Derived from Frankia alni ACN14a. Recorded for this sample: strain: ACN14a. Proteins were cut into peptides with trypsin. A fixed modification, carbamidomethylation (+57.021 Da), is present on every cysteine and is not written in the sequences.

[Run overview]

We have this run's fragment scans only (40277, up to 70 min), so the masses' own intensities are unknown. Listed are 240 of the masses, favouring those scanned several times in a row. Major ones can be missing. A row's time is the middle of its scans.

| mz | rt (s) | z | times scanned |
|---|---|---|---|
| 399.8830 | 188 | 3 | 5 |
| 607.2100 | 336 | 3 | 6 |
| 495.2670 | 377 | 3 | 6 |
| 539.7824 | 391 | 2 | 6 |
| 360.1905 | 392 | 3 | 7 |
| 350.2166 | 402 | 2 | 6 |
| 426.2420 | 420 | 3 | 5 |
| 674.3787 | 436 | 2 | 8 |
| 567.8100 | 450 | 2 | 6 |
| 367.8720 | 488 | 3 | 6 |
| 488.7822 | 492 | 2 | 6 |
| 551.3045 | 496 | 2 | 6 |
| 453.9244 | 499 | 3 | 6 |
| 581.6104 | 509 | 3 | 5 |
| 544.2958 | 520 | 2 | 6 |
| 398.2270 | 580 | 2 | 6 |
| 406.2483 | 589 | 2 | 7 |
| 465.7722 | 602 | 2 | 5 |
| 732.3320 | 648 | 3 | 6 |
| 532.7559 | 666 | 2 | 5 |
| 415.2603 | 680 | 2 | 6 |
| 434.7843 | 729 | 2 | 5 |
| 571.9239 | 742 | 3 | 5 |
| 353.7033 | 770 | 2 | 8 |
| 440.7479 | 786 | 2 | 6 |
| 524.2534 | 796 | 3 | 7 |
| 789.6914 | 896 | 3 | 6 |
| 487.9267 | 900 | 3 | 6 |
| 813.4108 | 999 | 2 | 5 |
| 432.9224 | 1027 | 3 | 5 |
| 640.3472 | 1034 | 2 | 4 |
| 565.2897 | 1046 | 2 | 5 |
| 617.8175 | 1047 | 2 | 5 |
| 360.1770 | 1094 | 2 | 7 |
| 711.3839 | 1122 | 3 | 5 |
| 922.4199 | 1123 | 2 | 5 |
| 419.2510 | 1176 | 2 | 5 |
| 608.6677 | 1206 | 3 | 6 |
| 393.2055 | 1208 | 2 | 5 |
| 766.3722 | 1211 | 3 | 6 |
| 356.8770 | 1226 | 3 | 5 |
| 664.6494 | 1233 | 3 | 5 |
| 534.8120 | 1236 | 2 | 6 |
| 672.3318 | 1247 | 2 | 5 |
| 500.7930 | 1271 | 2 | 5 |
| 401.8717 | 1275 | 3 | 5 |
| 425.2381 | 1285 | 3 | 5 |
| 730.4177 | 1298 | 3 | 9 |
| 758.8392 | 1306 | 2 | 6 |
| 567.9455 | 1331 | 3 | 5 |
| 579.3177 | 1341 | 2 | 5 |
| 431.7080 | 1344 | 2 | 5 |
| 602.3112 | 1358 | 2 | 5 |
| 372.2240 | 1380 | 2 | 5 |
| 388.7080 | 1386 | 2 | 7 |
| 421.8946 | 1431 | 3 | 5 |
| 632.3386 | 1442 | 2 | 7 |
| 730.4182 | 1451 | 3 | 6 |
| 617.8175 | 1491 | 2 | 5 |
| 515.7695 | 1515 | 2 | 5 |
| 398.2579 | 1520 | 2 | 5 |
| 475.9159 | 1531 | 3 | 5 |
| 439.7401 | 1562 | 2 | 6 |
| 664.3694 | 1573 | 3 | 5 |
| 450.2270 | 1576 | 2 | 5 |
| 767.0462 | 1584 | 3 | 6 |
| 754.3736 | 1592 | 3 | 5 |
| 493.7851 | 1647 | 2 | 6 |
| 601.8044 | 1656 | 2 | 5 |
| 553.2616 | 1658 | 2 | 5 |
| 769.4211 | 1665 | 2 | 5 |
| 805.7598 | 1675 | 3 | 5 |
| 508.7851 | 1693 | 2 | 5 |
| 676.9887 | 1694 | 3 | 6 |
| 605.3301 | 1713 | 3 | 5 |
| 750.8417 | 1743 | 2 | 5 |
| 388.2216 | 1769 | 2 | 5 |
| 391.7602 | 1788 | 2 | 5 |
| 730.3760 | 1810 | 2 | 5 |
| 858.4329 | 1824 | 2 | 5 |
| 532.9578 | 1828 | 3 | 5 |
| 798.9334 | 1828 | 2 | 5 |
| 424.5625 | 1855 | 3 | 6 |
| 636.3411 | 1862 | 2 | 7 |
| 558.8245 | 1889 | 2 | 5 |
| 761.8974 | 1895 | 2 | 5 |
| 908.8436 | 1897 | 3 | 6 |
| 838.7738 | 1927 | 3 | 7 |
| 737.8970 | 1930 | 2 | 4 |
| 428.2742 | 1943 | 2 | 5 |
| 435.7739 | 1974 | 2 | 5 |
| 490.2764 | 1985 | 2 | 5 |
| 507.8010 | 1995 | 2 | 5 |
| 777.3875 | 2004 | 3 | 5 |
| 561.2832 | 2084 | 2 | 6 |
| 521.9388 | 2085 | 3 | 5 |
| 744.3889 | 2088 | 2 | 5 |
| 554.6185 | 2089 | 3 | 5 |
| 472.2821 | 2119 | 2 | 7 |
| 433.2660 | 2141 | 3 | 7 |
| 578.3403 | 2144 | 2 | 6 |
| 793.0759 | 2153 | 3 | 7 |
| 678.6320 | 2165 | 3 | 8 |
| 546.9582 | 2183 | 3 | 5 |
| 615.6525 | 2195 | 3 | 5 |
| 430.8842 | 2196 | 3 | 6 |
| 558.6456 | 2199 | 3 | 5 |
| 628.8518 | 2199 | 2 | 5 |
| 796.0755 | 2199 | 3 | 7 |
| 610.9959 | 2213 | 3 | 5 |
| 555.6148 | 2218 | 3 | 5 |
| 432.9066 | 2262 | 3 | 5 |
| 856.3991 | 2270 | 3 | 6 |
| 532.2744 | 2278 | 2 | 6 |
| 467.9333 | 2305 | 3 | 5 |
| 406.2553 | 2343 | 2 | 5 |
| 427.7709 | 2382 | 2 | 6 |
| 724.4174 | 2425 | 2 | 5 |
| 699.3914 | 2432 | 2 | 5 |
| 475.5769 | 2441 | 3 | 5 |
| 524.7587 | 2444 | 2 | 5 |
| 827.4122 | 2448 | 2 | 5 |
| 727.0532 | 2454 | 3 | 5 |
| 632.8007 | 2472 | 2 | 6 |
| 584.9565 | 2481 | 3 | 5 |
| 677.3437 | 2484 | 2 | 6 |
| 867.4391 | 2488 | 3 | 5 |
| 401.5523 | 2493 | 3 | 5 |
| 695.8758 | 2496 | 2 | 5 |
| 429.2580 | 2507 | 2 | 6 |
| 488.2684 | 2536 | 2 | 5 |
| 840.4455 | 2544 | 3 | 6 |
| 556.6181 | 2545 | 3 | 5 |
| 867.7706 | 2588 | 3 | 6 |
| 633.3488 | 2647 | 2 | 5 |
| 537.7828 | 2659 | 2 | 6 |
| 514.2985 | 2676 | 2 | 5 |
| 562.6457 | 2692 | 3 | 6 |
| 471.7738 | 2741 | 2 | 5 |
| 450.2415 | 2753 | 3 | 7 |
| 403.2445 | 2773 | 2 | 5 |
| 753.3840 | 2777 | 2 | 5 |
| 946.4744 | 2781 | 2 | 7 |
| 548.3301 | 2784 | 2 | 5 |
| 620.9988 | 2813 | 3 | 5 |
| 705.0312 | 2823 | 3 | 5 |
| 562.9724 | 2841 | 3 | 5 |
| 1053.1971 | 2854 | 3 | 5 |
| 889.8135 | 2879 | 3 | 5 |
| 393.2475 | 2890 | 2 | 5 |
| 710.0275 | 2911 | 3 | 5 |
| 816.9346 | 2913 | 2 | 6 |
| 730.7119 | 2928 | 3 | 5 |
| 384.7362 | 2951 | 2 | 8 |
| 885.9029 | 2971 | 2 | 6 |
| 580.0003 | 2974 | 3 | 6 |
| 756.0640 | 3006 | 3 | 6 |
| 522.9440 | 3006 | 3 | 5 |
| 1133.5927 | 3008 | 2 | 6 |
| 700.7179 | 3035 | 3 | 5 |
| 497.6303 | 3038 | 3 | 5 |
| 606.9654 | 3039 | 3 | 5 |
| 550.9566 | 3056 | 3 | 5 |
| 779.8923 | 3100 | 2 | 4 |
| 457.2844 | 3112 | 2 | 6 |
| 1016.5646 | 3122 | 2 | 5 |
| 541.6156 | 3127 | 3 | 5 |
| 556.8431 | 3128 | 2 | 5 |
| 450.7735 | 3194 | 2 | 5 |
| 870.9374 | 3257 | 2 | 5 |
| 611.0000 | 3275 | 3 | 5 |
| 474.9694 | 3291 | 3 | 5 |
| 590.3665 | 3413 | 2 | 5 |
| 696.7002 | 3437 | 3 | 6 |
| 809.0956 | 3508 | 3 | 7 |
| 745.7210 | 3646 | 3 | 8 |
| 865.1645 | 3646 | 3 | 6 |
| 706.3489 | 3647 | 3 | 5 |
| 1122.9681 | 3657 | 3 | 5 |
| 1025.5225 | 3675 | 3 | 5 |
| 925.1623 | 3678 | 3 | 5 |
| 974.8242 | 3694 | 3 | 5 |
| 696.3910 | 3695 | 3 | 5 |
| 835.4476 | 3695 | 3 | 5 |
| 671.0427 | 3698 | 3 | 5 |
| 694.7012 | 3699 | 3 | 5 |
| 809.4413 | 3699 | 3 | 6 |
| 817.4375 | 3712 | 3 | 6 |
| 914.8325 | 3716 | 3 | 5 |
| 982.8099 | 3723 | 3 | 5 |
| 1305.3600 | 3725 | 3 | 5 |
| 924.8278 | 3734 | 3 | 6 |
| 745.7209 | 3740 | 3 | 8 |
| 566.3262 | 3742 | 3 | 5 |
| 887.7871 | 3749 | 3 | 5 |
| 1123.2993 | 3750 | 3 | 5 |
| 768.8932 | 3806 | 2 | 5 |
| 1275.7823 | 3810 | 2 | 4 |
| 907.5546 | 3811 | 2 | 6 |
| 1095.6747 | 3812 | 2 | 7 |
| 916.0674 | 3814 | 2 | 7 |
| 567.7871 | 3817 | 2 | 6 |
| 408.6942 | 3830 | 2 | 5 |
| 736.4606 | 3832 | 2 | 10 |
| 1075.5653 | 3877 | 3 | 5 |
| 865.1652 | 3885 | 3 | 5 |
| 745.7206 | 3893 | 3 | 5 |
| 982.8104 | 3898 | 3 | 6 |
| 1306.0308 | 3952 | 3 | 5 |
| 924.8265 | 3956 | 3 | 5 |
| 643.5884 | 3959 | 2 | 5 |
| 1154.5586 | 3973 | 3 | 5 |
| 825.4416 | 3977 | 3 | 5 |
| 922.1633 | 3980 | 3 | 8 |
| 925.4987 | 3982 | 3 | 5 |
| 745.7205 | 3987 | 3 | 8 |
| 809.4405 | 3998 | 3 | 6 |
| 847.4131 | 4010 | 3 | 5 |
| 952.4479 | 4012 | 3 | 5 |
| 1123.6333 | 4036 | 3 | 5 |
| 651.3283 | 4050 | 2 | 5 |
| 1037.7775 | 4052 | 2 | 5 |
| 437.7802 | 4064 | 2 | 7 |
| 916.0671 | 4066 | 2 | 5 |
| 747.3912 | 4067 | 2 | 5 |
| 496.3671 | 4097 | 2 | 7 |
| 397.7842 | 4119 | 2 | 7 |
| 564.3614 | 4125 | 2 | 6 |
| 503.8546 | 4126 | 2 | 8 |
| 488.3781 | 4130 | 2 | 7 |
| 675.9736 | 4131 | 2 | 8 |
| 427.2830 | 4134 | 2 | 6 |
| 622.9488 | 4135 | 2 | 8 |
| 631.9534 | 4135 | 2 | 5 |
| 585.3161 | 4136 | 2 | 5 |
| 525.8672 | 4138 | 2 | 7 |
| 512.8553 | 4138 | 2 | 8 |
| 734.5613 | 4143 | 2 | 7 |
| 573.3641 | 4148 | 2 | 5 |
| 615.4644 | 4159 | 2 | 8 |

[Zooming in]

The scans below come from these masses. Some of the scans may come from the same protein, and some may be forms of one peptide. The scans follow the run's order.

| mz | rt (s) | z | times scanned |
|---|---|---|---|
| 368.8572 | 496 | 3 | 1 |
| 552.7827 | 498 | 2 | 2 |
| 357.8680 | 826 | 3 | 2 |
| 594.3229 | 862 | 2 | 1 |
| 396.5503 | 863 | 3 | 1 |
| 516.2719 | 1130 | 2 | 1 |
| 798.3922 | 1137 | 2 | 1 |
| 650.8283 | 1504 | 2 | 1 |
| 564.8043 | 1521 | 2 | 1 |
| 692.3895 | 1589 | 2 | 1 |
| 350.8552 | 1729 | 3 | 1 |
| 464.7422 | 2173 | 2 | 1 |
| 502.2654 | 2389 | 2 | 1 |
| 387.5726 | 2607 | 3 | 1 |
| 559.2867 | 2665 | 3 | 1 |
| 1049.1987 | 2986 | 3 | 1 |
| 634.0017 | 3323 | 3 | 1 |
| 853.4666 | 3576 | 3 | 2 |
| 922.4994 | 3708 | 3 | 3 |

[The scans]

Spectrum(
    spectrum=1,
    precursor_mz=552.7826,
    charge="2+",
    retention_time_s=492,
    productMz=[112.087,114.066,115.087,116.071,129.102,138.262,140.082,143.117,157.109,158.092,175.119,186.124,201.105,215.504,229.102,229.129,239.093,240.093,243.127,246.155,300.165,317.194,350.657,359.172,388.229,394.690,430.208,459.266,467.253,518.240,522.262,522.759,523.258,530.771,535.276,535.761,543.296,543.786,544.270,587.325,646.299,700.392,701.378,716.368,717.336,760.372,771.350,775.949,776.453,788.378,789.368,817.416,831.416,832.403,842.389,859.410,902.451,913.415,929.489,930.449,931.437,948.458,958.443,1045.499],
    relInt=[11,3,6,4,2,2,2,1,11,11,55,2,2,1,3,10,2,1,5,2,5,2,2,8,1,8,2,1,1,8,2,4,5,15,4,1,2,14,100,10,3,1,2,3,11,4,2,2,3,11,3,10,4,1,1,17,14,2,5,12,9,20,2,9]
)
Sequence: RMTEQAAAAR
Assignment confidence: 99%
Assigned peaks:
175.12: y1
246.16: y2
317.19: y3
388.23: y4
459.27: y5
587.33: y6
716.37: y7
817.42: y8
948.46: y9
518.24: b4
646.30: b5
717.34: b6
359.17: b6²⁺
788.38: b7
394.69: b7²⁺
859.41: b8
430.21: b8²⁺
930.45: b9
157.11: y1-H2O
158.09: y1-NH3
229.13: y2-NH3
300.17: y3-NH3
931.44: y9-NH3
350.66: b6-NH3²⁺
771.35: b7-NH3
842.39: b8-NH3
913.42: b9-NH3
760.37: a7
831.42: a8
902.45: a9
544.27: p-NH3²⁺
112.09: Imm-R-NH3

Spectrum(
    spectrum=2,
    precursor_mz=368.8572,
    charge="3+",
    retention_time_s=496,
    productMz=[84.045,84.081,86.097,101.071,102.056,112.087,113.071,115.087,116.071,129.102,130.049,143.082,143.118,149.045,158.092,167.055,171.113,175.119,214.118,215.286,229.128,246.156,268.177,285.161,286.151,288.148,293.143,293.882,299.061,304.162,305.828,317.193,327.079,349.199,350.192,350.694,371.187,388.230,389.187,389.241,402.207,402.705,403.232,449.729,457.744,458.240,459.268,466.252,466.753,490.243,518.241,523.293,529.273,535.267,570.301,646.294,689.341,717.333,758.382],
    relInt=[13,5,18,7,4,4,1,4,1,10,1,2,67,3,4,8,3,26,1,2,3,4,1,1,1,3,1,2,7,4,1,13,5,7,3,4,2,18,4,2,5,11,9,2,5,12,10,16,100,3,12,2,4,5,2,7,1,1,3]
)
Same neutral mass as scan 1, at another charge and at about the same time. Shared peaks include that scan's b4, b5, b6, y1, y2, y3, y4 and y5.
Sequence: RMTEQAAAAR
Assignment confidence: 99%
Assigned peaks:
175.12: y1
246.16: y2
317.19: y3
388.23: y4
459.27: y5
288.15: b2
518.24: b4
646.29: b5
717.33: b6
158.09: y1-NH3
229.13: y2-NH3
570.30: y6-NH3
371.19: b3-H2O
490.24: a4
689.34: a6
214.12: int AAA
84.05: Imm-E-H2O
101.07: Imm-Q
102.06: Imm-E
112.09: Imm-R-NH3

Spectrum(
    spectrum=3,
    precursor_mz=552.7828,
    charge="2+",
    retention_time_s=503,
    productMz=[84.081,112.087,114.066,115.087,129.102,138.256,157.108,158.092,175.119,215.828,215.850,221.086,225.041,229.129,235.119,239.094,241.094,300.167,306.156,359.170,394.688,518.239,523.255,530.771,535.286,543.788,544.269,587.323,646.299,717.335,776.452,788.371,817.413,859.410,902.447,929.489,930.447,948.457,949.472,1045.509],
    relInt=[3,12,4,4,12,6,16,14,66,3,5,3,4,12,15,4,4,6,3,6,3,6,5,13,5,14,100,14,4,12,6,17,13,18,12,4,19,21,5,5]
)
The same precursor as scan 1 and at about the same time. The peaks in common include that scan's b7, b7²⁺, b8, b9, y1, y6, y8 and y9.
Sequence: RMTEQAAAAR
Assignment confidence: 99%
Assigned peaks:
175.12: y1
587.32: y6
817.41: y8
948.46: y9
518.24: b4
646.30: b5
717.34: b6
359.17: b6²⁺
788.37: b7
394.69: b7²⁺
859.41: b8
930.45: b9
157.11: y1-H2O
158.09: y1-NH3
229.13: y2-NH3
300.17: y3-NH3
902.45: a9
544.27: p-NH3²⁺
112.09: Imm-R-NH3

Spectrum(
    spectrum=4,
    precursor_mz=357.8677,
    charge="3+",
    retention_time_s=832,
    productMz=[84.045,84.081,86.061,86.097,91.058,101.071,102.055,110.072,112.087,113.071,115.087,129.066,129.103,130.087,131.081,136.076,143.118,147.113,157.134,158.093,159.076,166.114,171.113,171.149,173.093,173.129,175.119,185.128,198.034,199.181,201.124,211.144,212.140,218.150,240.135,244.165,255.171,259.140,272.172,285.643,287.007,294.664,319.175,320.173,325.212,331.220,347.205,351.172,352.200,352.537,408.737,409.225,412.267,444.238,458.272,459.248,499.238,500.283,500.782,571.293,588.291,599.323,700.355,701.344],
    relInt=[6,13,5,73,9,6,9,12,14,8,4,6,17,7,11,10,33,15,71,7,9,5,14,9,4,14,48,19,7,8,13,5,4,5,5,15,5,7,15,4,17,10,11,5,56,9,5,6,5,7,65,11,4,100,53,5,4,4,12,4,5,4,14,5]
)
Sequence: ALAVEQERR
Assignment confidence: 90%
Assigned peaks:
175.12: y1
331.22: y2
166.11: y2²⁺
294.66: y4²⁺
444.24: y7²⁺
500.78: y8²⁺
185.13: b2
158.09: y1-NH3
571.29: y4-NH3
157.13: a2
84.05: Imm-E-H2O
86.10: Imm-L/I
101.07: Imm-Q
102.06: Imm-E
112.09: Imm-R-NH3

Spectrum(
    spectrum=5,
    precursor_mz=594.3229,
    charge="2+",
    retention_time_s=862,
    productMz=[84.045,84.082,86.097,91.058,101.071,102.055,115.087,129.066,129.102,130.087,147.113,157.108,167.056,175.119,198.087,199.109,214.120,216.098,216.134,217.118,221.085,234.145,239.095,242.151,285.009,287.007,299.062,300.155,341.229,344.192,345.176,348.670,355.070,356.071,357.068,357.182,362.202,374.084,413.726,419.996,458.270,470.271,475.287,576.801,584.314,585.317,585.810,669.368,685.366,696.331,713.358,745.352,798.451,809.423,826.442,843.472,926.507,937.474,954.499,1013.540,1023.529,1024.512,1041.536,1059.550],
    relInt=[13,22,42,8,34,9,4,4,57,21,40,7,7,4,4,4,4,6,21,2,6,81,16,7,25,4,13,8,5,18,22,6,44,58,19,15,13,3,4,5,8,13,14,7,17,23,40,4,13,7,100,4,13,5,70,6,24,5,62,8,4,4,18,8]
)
Sequence: RIAENELQSK
Assignment confidence: 99%
Assigned peaks:
147.11: y1
234.15: y2
362.20: y3
475.29: y4
341.23: b3
470.27: b4
584.31: b5
713.36: b6
357.18: b6²⁺
826.44: b7
413.73: b7²⁺
954.50: b8
1041.54: b9
129.10: y1-H2O
130.09: y1-NH3
216.13: y2-H2O
217.12: y2-NH3
344.19: y3-H2O
345.18: y3-NH3
696.33: b6-NH3
348.67: b6-NH3²⁺
937.47: b8-NH3
1023.53: b9-H2O
1024.51: b9-NH3
685.37: a6
798.45: a7
926.51: a8
1013.54: a9
585.32: p-H2O²⁺
585.81: p-NH3²⁺
198.09: int QS-H2O
216.10: int QS
242.15: int LQ
84.05: Imm-E-H2O
84.08: Imm-K-NH3
86.10: Imm-L/I
101.07: Imm-Q
102.06: Imm-E

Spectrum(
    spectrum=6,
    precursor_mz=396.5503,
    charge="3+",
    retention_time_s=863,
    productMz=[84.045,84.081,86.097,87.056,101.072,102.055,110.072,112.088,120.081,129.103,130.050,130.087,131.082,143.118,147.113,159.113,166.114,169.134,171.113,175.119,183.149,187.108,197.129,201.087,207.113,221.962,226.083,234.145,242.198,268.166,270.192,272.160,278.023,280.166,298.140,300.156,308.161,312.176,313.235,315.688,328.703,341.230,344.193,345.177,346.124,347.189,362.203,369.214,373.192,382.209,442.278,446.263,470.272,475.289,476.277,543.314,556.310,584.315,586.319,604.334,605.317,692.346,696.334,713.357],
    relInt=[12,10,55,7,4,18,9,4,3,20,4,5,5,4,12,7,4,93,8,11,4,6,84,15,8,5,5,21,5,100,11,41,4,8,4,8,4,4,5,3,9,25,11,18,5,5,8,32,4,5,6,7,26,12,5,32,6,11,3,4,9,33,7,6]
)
The same neutral mass as scan 5, at another charge and at about the same time. Shared peaks include that scan's b3, b4, b5, b6, y1, y2, y3 and y4.
Sequence: RIAENELQSK
Assignment confidence: 99%
Assigned peaks:
147.11: y1
234.15: y2
362.20: y3
475.29: y4
604.33: y5
270.19: b2
341.23: b3
470.27: b4
584.32: b5
713.36: b6
129.10: y1-H2O
130.09: y1-NH3
344.19: y3-H2O
345.18: y3-NH3
586.32: y5-H2O
696.33: b6-NH3
242.20: a2
313.24: a3
442.28: a4
84.05: Imm-E-H2O
84.08: Imm-K-NH3
86.10: Imm-L/I
87.06: Imm-N
101.07: Imm-Q
102.06: Imm-E
112.09: Imm-R-NH3

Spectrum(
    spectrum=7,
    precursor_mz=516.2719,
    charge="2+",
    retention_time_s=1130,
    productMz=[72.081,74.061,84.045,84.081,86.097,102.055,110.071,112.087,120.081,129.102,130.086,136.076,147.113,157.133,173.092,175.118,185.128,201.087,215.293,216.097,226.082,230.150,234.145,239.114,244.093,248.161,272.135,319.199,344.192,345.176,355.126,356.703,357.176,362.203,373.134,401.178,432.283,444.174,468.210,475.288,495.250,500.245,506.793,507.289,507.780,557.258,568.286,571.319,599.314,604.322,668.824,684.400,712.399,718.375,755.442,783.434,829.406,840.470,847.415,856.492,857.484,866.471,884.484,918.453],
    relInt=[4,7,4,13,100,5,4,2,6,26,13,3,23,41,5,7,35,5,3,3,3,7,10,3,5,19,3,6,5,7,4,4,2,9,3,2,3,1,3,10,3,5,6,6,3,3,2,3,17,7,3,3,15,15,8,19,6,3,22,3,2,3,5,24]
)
Relative to scan 6, the neutral mass is about 156.10 Da lighter. The peaks in common include scan 6's y1, y2, y3 and y4. Shifted by that mass: scan 6's b3 to 185.13 (b2 here), b6 to 557.26 (b5 here).
Sequence: IAENELQSK
Assignment confidence: 99%
Assigned peaks:
147.11: y1
234.15: y2
362.20: y3
475.29: y4
718.38: y6
847.42: y7
918.45: y8
185.13: b2
557.26: b5
129.10: y1-H2O
130.09: y1-NH3
344.19: y3-H2O
345.18: y3-NH3
829.41: y7-H2O
157.13: a2
173.09: int AE-CO
201.09: int AE
216.10: int QS
226.08: int EN-H2O
244.09: int EN
355.13: int ENE-H2O
357.18: int NEL
373.13: int ENE
444.17: int AENE
84.05: Imm-E-H2O
84.08: Imm-K-NH3
86.10: Imm-L/I
102.06: Imm-E
Likely co-fragmented peptide: RDEVVLATK (2+), giving y2 248.16, b2 272.14, y3 319.20, b3 401.18, y4 432.28, b4 500.25, b5 599.31, b6 712.40, b7 783.43, b8 884.48

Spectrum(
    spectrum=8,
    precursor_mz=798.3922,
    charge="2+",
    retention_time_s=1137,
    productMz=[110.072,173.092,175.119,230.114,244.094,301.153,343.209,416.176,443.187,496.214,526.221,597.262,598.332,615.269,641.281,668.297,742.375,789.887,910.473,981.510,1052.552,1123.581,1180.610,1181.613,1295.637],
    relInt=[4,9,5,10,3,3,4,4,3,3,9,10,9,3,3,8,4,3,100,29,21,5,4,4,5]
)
Sequence: TAGADGAAAPAGSPGTPAR
Assignment confidence: 99%
Assigned peaks:
175.12: y1
343.21: y3
598.33: y6
742.38: y8
910.47: y10
981.51: y11
1052.55: y12
1123.58: y13
1180.61: y14
1295.64: y15
173.09: b2
230.11: b3
301.15: b4
416.18: b5
615.27: b8
526.22: b7-H2O
597.26: b8-H2O
668.30: b9-H2O
789.89: p-NH3²⁺
244.09: int GAD
1181.61: y14 M+1

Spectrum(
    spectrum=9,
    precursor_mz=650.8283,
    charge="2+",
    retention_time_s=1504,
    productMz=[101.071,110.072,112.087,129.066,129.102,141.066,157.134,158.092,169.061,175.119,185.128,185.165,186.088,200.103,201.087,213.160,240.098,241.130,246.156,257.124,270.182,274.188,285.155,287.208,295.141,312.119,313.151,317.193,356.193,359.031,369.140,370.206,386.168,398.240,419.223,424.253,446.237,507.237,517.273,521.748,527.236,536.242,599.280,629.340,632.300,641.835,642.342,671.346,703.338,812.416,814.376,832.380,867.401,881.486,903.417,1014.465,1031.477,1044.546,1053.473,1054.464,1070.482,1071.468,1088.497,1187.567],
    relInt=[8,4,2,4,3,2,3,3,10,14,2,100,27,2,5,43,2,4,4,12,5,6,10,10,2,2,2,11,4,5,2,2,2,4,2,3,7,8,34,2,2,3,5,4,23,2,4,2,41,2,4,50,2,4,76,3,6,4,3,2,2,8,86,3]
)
Sequence: LVGQAEADAEAAR
Assignment confidence: 99%
Assigned peaks:
175.12: y1
246.16: y2
317.19: y3
446.24: y4
517.27: y5
632.30: y6
703.34: y7
832.38: y8
903.42: y9
1031.48: y10
1088.50: y11
1187.57: y12
213.16: b2
270.18: b3
398.24: b4
158.09: y1-NH3
814.38: y8-H2O
507.24: y10-H2O²⁺
1070.48: y11-H2O
1071.47: y11-NH3
536.24: y11-NH3²⁺
185.17: a2
186.09: int GQ
200.10: int QA
201.09: int AE
257.12: int GQA
285.16: int VGQ
356.19: int VGQA
386.17: int GQAE
101.07: Imm-Q
112.09: Imm-R-NH3

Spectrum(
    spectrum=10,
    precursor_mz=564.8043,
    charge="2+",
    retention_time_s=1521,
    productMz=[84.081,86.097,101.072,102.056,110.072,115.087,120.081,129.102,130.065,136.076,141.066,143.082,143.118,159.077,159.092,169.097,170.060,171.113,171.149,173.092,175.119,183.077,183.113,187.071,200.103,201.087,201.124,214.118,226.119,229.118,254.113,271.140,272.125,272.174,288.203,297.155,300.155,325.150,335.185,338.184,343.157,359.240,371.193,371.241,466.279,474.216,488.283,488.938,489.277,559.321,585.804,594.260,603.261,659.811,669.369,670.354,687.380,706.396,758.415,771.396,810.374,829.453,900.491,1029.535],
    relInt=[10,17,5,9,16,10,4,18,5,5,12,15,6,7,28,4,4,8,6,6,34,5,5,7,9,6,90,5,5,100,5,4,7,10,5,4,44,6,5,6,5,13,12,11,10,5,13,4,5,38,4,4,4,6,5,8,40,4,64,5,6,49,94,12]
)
Sequence: VEAAAQAEALR
Assignment confidence: 99%
Assigned peaks:
175.12: y1
288.20: y2
359.24: y3
488.28: y4
559.32: y5
687.38: y6
758.42: y7
829.45: y8
900.49: y9
1029.54: y10
229.12: b2
300.16: b3
371.19: b4
669.37: y6-H2O
670.35: y6-NH3
335.19: y6-H2O²⁺
201.12: a2
115.09: int AA-CO
143.08: int AA
173.09: int EA-CO
183.08: int EA-H2O
200.10: int AQ
201.09: int EA
214.12: int AAA
254.11: int EAA-H2O
271.14: int AAQ
272.13: int EAA
86.10: Imm-L/I
101.07: Imm-Q
102.06: Imm-E

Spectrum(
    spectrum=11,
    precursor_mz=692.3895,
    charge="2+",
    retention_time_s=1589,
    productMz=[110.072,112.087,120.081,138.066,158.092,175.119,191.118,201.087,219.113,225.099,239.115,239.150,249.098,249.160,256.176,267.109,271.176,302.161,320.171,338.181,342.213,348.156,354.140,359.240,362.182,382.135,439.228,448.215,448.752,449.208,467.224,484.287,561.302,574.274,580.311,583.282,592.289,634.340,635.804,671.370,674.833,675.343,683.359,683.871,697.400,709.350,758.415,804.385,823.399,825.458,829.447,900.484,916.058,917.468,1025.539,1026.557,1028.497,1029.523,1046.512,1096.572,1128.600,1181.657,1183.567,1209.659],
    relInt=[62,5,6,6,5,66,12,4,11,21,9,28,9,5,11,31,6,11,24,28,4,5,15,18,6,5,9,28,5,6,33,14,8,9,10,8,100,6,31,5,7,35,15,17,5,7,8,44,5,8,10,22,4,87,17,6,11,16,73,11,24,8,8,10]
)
Compared with scan 10, the neutral mass is about 255.17 Da heavier. The peaks in common include that scan's y1, y3, y7, y8, y9 and y10. Shifted by that mass: that scan's b2 to 484.29 (b4 here).
Sequence: VRVEAAAQAEALR
Assignment confidence: 99%
Assigned peaks:
175.12: y1
359.24: y3
758.42: y7
829.45: y8
900.48: y9
1029.52: y10
1128.60: y11
256.18: b2
484.29: b4
697.40: b7
825.46: b8
448.75: b9²⁺
1025.54: b10
1096.57: b11
1209.66: b12
158.09: y1-NH3
271.18: y2-NH3
342.21: y3-NH3
634.34: y12-NH3²⁺
239.15: b2-NH3
1181.66: a12
683.87: p-NH3²⁺
112.09: Imm-R-NH3
Likely co-fragmented peptide: LSHELENIGTDR (2+), giving b3 338.18, y4 448.22, b4 467.22, y5 561.30, b5 580.31, y6 675.34, b6 709.35, y7 804.39, b7 823.40, y8 917.47, y9 1046.51, y10 1183.57

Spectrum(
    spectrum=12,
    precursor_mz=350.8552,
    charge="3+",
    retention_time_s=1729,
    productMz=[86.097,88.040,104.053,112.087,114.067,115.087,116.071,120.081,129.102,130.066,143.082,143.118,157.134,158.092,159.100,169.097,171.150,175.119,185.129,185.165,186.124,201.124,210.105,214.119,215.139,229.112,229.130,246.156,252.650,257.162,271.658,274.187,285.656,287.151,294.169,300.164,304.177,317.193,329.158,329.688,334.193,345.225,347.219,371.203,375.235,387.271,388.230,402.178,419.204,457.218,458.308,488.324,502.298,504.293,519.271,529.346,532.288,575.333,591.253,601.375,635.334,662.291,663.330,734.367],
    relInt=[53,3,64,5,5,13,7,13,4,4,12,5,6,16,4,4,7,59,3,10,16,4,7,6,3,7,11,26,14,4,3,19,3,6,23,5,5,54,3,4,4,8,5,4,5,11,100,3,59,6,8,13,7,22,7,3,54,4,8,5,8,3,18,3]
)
Sequence: FRDLMAAAR
Assignment confidence: 99%
Assigned peaks:
175.12: y1
246.16: y2
317.19: y3
159.10: y3²⁺
388.23: y4
519.27: y5
304.18: b2
419.20: b3
210.11: b3²⁺
532.29: b4
663.33: b5
734.37: b6
158.09: y1-NH3
229.13: y2-NH3
300.16: y3-NH3
371.20: y4-NH3
287.15: b2-NH3
402.18: b3-NH3
504.29: a4
635.33: a5
115.09: int AA-CO
143.08: int AA
214.12: int AAA
86.10: Imm-L/I
88.04: Imm-D
104.05: Imm-M
112.09: Imm-R-NH3
120.08: Imm-F

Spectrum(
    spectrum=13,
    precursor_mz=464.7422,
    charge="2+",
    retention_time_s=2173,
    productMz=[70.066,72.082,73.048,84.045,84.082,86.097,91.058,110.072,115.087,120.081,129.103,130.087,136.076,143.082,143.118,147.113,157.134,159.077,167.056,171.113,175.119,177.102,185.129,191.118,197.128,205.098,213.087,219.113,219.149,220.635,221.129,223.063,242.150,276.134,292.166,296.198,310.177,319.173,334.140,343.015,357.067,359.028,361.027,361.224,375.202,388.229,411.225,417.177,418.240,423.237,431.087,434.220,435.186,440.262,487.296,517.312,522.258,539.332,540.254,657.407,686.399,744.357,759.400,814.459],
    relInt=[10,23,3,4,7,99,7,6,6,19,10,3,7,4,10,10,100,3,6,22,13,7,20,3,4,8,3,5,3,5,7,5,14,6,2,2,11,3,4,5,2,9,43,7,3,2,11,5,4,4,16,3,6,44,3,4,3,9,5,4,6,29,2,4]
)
Sequence: ALGFETYK
Assignment confidence: 99%
Assigned peaks:
147.11: y1
310.18: y2
411.23: y3
744.36: y6
185.13: b2
242.15: b3
129.10: y1-H2O
130.09: y1-NH3
292.17: y2-H2O
522.26: y4-H2O
157.13: a2
177.10: int GF-CO
205.10: int GF
334.14: int GFE
435.19: int GFET
84.05: Imm-E-H2O
84.08: Imm-K-NH3
86.10: Imm-L/I
120.08: Imm-F
136.08: Imm-Y
Likely co-fragmented peptide: LGAFVPPAR (2+), giving b2 171.11, y1 175.12, y4 440.26, y5 539.33, y6 686.40, y8 814.46

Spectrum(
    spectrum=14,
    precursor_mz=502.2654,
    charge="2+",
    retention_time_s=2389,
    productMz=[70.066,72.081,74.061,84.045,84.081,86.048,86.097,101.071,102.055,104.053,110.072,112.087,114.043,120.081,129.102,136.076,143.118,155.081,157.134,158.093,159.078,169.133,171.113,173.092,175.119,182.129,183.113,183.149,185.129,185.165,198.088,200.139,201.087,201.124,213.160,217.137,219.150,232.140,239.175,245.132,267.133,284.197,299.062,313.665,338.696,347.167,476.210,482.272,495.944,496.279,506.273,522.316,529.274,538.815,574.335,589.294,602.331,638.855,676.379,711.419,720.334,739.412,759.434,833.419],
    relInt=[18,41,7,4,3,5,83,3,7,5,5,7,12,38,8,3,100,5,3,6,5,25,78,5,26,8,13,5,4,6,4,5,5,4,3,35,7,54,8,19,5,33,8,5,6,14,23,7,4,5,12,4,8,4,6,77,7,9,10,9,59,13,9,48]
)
Sequence: AVLMLEDGR
Assignment confidence: 99%
Assigned peaks:
175.12: y1
232.14: y2
347.17: y3
476.21: y4
589.29: y5
720.33: y6
833.42: y7
171.11: b2
284.20: b3
158.09: y1-NH3
143.12: a2
185.17: int VL-CO
213.16: int VL
217.14: int LM-CO
245.13: int LM
72.08: Imm-V
84.05: Imm-E-H2O
86.10: Imm-L/I
102.06: Imm-E
104.05: Imm-M
112.09: Imm-R-NH3

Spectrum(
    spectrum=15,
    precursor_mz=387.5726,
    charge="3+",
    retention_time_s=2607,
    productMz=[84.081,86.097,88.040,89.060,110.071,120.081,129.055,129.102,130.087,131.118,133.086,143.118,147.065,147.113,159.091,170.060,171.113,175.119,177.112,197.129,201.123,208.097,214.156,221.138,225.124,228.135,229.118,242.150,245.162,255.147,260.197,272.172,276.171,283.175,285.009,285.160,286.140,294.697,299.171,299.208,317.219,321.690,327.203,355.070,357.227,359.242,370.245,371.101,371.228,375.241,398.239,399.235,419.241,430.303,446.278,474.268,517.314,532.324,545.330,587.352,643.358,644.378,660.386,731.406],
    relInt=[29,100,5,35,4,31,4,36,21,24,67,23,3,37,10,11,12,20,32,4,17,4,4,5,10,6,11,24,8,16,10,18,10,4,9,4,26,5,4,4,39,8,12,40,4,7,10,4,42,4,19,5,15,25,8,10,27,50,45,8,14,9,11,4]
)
Sequence: FKVAAVDLGIK
Assignment confidence: 99%
Assigned peaks:
147.11: y1
260.20: y2
317.22: y3
430.30: y4
545.33: y5
276.17: b2
375.24: b3
446.28: b4
517.31: b5
731.41: b7
129.10: y1-H2O
130.09: y1-NH3
299.21: y3-H2O
357.23: b3-H2O
242.15: int VAA
286.14: int AVD
370.25: int KVAA
84.08: Imm-K-NH3
86.10: Imm-L/I
88.04: Imm-D
120.08: Imm-F

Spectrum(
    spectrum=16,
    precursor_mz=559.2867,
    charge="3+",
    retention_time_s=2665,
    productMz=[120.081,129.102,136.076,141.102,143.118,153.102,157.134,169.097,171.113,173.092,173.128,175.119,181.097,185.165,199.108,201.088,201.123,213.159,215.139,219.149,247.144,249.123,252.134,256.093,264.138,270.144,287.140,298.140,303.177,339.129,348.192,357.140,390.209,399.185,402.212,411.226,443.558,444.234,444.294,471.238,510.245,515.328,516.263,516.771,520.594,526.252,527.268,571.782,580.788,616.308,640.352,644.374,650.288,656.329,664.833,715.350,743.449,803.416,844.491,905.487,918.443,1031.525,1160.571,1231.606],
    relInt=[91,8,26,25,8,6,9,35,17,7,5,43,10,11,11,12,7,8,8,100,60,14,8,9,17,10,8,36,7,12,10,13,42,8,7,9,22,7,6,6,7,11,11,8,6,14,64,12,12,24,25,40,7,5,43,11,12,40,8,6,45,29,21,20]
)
Sequence: VFTPAELDYLHSQR
Assignment confidence: 99%
Assigned peaks:
175.12: y1
303.18: y2
390.21: y3
527.27: y4
264.14: y4²⁺
640.35: y5
803.42: y6
402.21: y6²⁺
918.44: y7
1031.53: y8
516.26: y8²⁺
1160.57: y9
580.79: y9²⁺
1231.61: y10
616.31: y10²⁺
664.83: y11²⁺
443.56: y11³⁺
715.35: y12²⁺
247.14: b2
348.19: b3
510.25: y4-NH3
571.78: y9-H2O²⁺
219.15: a2
141.10: int PA-CO
169.10: int PA
171.11: int TP-CO
173.09: int AE-CO
181.10: int TP-H2O
199.11: int TP
201.09: int AE
249.12: int FT
252.13: int TPA-H2O
270.14: int TPA
298.14: int PAE
399.19: int TPAE
411.23: int PAEL
526.25: int PAELD
120.08: Imm-F
136.08: Imm-Y

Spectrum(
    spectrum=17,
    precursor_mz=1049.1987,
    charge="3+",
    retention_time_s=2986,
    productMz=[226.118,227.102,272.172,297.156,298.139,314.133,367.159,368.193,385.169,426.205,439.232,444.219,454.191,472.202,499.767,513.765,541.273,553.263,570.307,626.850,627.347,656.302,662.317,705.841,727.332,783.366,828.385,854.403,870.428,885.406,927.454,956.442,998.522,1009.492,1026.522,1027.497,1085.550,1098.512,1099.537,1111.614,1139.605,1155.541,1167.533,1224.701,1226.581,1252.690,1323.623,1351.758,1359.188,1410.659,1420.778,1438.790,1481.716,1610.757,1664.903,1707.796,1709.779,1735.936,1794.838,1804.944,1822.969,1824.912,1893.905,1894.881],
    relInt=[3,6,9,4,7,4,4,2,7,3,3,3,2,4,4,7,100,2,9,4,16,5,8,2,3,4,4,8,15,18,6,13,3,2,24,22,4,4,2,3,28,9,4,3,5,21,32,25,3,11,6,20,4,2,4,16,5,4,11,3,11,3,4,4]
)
Sequence: LREIDGADGVLIVSPEASPAGAAAGTADPGDRP
Assignment confidence: 99%
Assigned peaks:
272.17: y2
444.22: y4
541.27: y5
656.30: y6
727.33: y7
828.39: y8
885.41: y9
956.44: y10
1098.51: y12
1155.54: y13
1226.58: y14
1323.62: y15
662.32: y15²⁺
1410.66: y16
705.84: y16²⁺
1481.72: y17
1610.76: y18
1707.80: y19
854.40: y19²⁺
1794.84: y20
1893.91: y21
627.35: b5
870.43: b8
927.45: b9
1026.52: b10
513.77: b10²⁺
1139.61: b11
570.31: b11²⁺
1252.69: b12
626.85: b12²⁺
1351.76: b13
1438.79: b14
1664.90: b16
1735.94: b17
1822.97: b18
426.21: y4-H2O
1009.49: b10-NH3
1420.78: b14-H2O
1804.94: b18-H2O
998.52: a10
1111.61: a11
1224.70: a12
226.12: int PAG
227.10: int PE
297.16: int PAGA
298.14: int PEA
314.13: int SPE
368.19: int PAGAA
385.17: int SPEA
439.23: int PAGAAA
553.26: int PEASPA

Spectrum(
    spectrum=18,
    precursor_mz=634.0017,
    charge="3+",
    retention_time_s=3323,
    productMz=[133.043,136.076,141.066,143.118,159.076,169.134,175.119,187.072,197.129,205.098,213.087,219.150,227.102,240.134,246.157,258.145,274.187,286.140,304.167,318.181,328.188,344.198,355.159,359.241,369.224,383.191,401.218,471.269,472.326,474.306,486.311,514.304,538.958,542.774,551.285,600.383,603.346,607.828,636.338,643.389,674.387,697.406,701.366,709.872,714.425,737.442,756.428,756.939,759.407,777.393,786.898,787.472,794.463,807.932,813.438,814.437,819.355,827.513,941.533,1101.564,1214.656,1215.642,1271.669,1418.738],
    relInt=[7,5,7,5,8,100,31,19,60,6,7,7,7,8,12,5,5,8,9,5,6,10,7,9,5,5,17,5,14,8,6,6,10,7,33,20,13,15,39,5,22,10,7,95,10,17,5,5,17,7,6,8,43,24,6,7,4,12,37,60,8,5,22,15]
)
Sequence: ADVPVFGICFGHQLLAR
Assignment confidence: 99%
Assigned peaks:
175.12: y1
246.16: y2
359.24: y3
472.33: y4
600.38: y5
737.44: y6
369.22: y6²⁺
794.46: y7
941.53: y8
471.27: y8²⁺
1101.56: y9
551.29: y9²⁺
1214.66: y10
607.83: y10²⁺
1271.67: y11
636.34: y11²⁺
1418.74: y12
709.87: y12²⁺
759.41: y13²⁺
807.93: y14²⁺
538.96: y14³⁺
187.07: b2
286.14: b3
383.19: b4
542.77: y9-NH3²⁺
701.37: y12-NH3²⁺
159.08: a2
258.15: a3
169.13: int VP-CO
197.13: int VP
205.10: int FG
304.17: int VFG
318.18: int FGI
344.20: int PVF
401.22: int PVFG
514.30: int PVFGI
133.04: Imm-C(cam)

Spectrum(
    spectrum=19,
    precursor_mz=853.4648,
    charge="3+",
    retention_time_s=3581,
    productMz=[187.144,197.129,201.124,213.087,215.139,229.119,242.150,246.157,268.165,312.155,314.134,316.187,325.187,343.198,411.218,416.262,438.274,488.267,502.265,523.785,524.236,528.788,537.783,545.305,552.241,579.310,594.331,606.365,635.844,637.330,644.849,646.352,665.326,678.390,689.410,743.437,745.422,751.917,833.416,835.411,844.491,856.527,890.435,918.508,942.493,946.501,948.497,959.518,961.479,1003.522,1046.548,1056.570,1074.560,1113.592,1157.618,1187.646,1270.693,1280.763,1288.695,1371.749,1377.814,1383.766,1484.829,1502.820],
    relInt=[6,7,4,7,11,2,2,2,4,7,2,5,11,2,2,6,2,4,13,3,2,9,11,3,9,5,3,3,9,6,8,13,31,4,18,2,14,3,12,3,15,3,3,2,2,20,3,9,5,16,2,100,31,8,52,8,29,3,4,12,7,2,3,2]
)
Sequence: DLADHLPAIGALTITPDVVTEAVAR
Assignment confidence: 99%
Assigned peaks:
246.16: y2
416.26: y4
545.31: y5
646.35: y6
745.42: y7
844.49: y8
959.52: y9
1056.57: y10
528.79: y10²⁺
1157.62: y11
579.31: y11²⁺
1270.69: y12
1371.75: y13
1484.83: y14
229.12: b2
552.24: b5
665.33: b6
833.42: b8
946.50: b9
1003.52: b10
502.27: b10²⁺
1074.56: b11
537.78: b11²⁺
1187.65: b12
594.33: b12²⁺
1288.70: b13
644.85: b13²⁺
1502.82: b15
751.92: b15²⁺
942.49: y9-NH3
1383.77: b14-H2O
201.12: a2
637.33: a6
918.51: a9
187.14: int LT-CO
197.13: int LT-H2O
213.09: int PD
215.14: int LT
242.15: int AIG
312.16: int PDV
314.13: int TPD
316.19: int TIT
343.20: int GALT
Likely co-fragmented peptide: VTQPPDLVLAEALLAR (2+), giving y7 743.44, y8 856.53, y12 1280.76, y13 1377.81

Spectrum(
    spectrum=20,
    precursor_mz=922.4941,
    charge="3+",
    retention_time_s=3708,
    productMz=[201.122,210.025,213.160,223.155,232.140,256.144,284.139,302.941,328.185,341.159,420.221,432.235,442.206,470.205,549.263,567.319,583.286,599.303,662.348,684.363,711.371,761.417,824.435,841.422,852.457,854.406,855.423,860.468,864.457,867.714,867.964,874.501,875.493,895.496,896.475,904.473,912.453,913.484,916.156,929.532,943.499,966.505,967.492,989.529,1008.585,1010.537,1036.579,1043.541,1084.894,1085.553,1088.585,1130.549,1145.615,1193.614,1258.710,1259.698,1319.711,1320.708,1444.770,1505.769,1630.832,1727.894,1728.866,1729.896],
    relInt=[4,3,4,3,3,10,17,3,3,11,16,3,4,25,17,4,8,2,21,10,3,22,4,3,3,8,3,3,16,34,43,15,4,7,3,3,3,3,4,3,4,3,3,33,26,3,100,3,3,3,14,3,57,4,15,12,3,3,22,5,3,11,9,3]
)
Sequence: not identified
Part of the spectrum fits: VLAERDPAALPWGELGVDIVIESTGR (3+), giving b2 213.16, y2 232.14, y4 420.22, y5 549.26, y6 662.35, b6 684.36, y7 761.42, b8 852.46, y8 874.50, y9 989.53, b10 1036.58, y11 1145.62, b12 1319.71, y14 1444.77, b14 1505.77, y16 1727.89

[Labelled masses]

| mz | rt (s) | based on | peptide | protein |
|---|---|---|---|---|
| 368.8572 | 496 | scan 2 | RMTEQAAAAR | Band 7 domain-containing protein (Q0RTB4) |
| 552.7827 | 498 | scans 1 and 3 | RMTEQAAAAR | Band 7 domain-containing protein (Q0RTB4) |
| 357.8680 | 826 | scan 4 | ALAVEQERR | Band 7 domain-containing protein (Q0RTB4) |
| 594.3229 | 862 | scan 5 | RIAENELQSK | Band 7 domain-containing protein (Q0RTB4) |
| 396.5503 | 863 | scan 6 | RIAENELQSK | Band 7 domain-containing protein (Q0RTB4) |
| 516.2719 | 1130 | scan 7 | IAENELQSK | Band 7 domain-containing protein (Q0RTB4) |
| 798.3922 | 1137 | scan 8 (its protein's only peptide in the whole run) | TAGADGAAAPAGSPGTPAR | GntR-family transcriptional regulator (Q0RH94) (rests on one peptide) |
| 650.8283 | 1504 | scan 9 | LVGQAEADAEAAR | Band 7 domain-containing protein (Q0RTB4) |
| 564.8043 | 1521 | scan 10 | VEAAAQAEALR | Band 7 domain-containing protein (Q0RTB4) |
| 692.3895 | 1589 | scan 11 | VRVEAAAQAEALR | Band 7 domain-containing protein (Q0RTB4) |
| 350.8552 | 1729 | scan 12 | FRDLMAAAR | carA |
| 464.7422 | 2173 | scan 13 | ALGFETYK | carA |
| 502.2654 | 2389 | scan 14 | AVLMLEDGR | carA |
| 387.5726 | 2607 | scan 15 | FKVAAVDLGIK | carA |
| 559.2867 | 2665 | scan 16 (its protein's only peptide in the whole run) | VFTPAELDYLHSQR | Pyridoxamine 5'-phosphate oxidase N-terminal domain-containing protein (Q0RJS3) (rests on one peptide) |
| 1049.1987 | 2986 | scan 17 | LREIDGADGVLIVSPEASPAGAAAGTADPGDRP | pyrR |
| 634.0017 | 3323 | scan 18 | ADVPVFGICFGHQLLAR | carA |
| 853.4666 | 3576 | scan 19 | DLADHLPAIGALTITPDVVTEAVAR | Band 7 domain-containing protein (Q0RTB4) |
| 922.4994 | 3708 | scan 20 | unlabelled | - |

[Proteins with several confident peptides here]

- Scans 1, 2, 3, 4, 5, 6, 7, 9, 10, 11 and 19: 8 peptides of Band 7 domain-containing protein (FRAAL0512, Q0RTB4). These scans cover residues 202-219, 240-249, 270-295 and 314-338 of its 346 residues.
- Scans 12, 13, 14, 15 and 18: 5 peptides of Carbamoyl phosphate synthase small chain (carA, Q0RF80). These scans cover residues 36-44, 228-238, 297-321 and 412-420 of its 431 residues.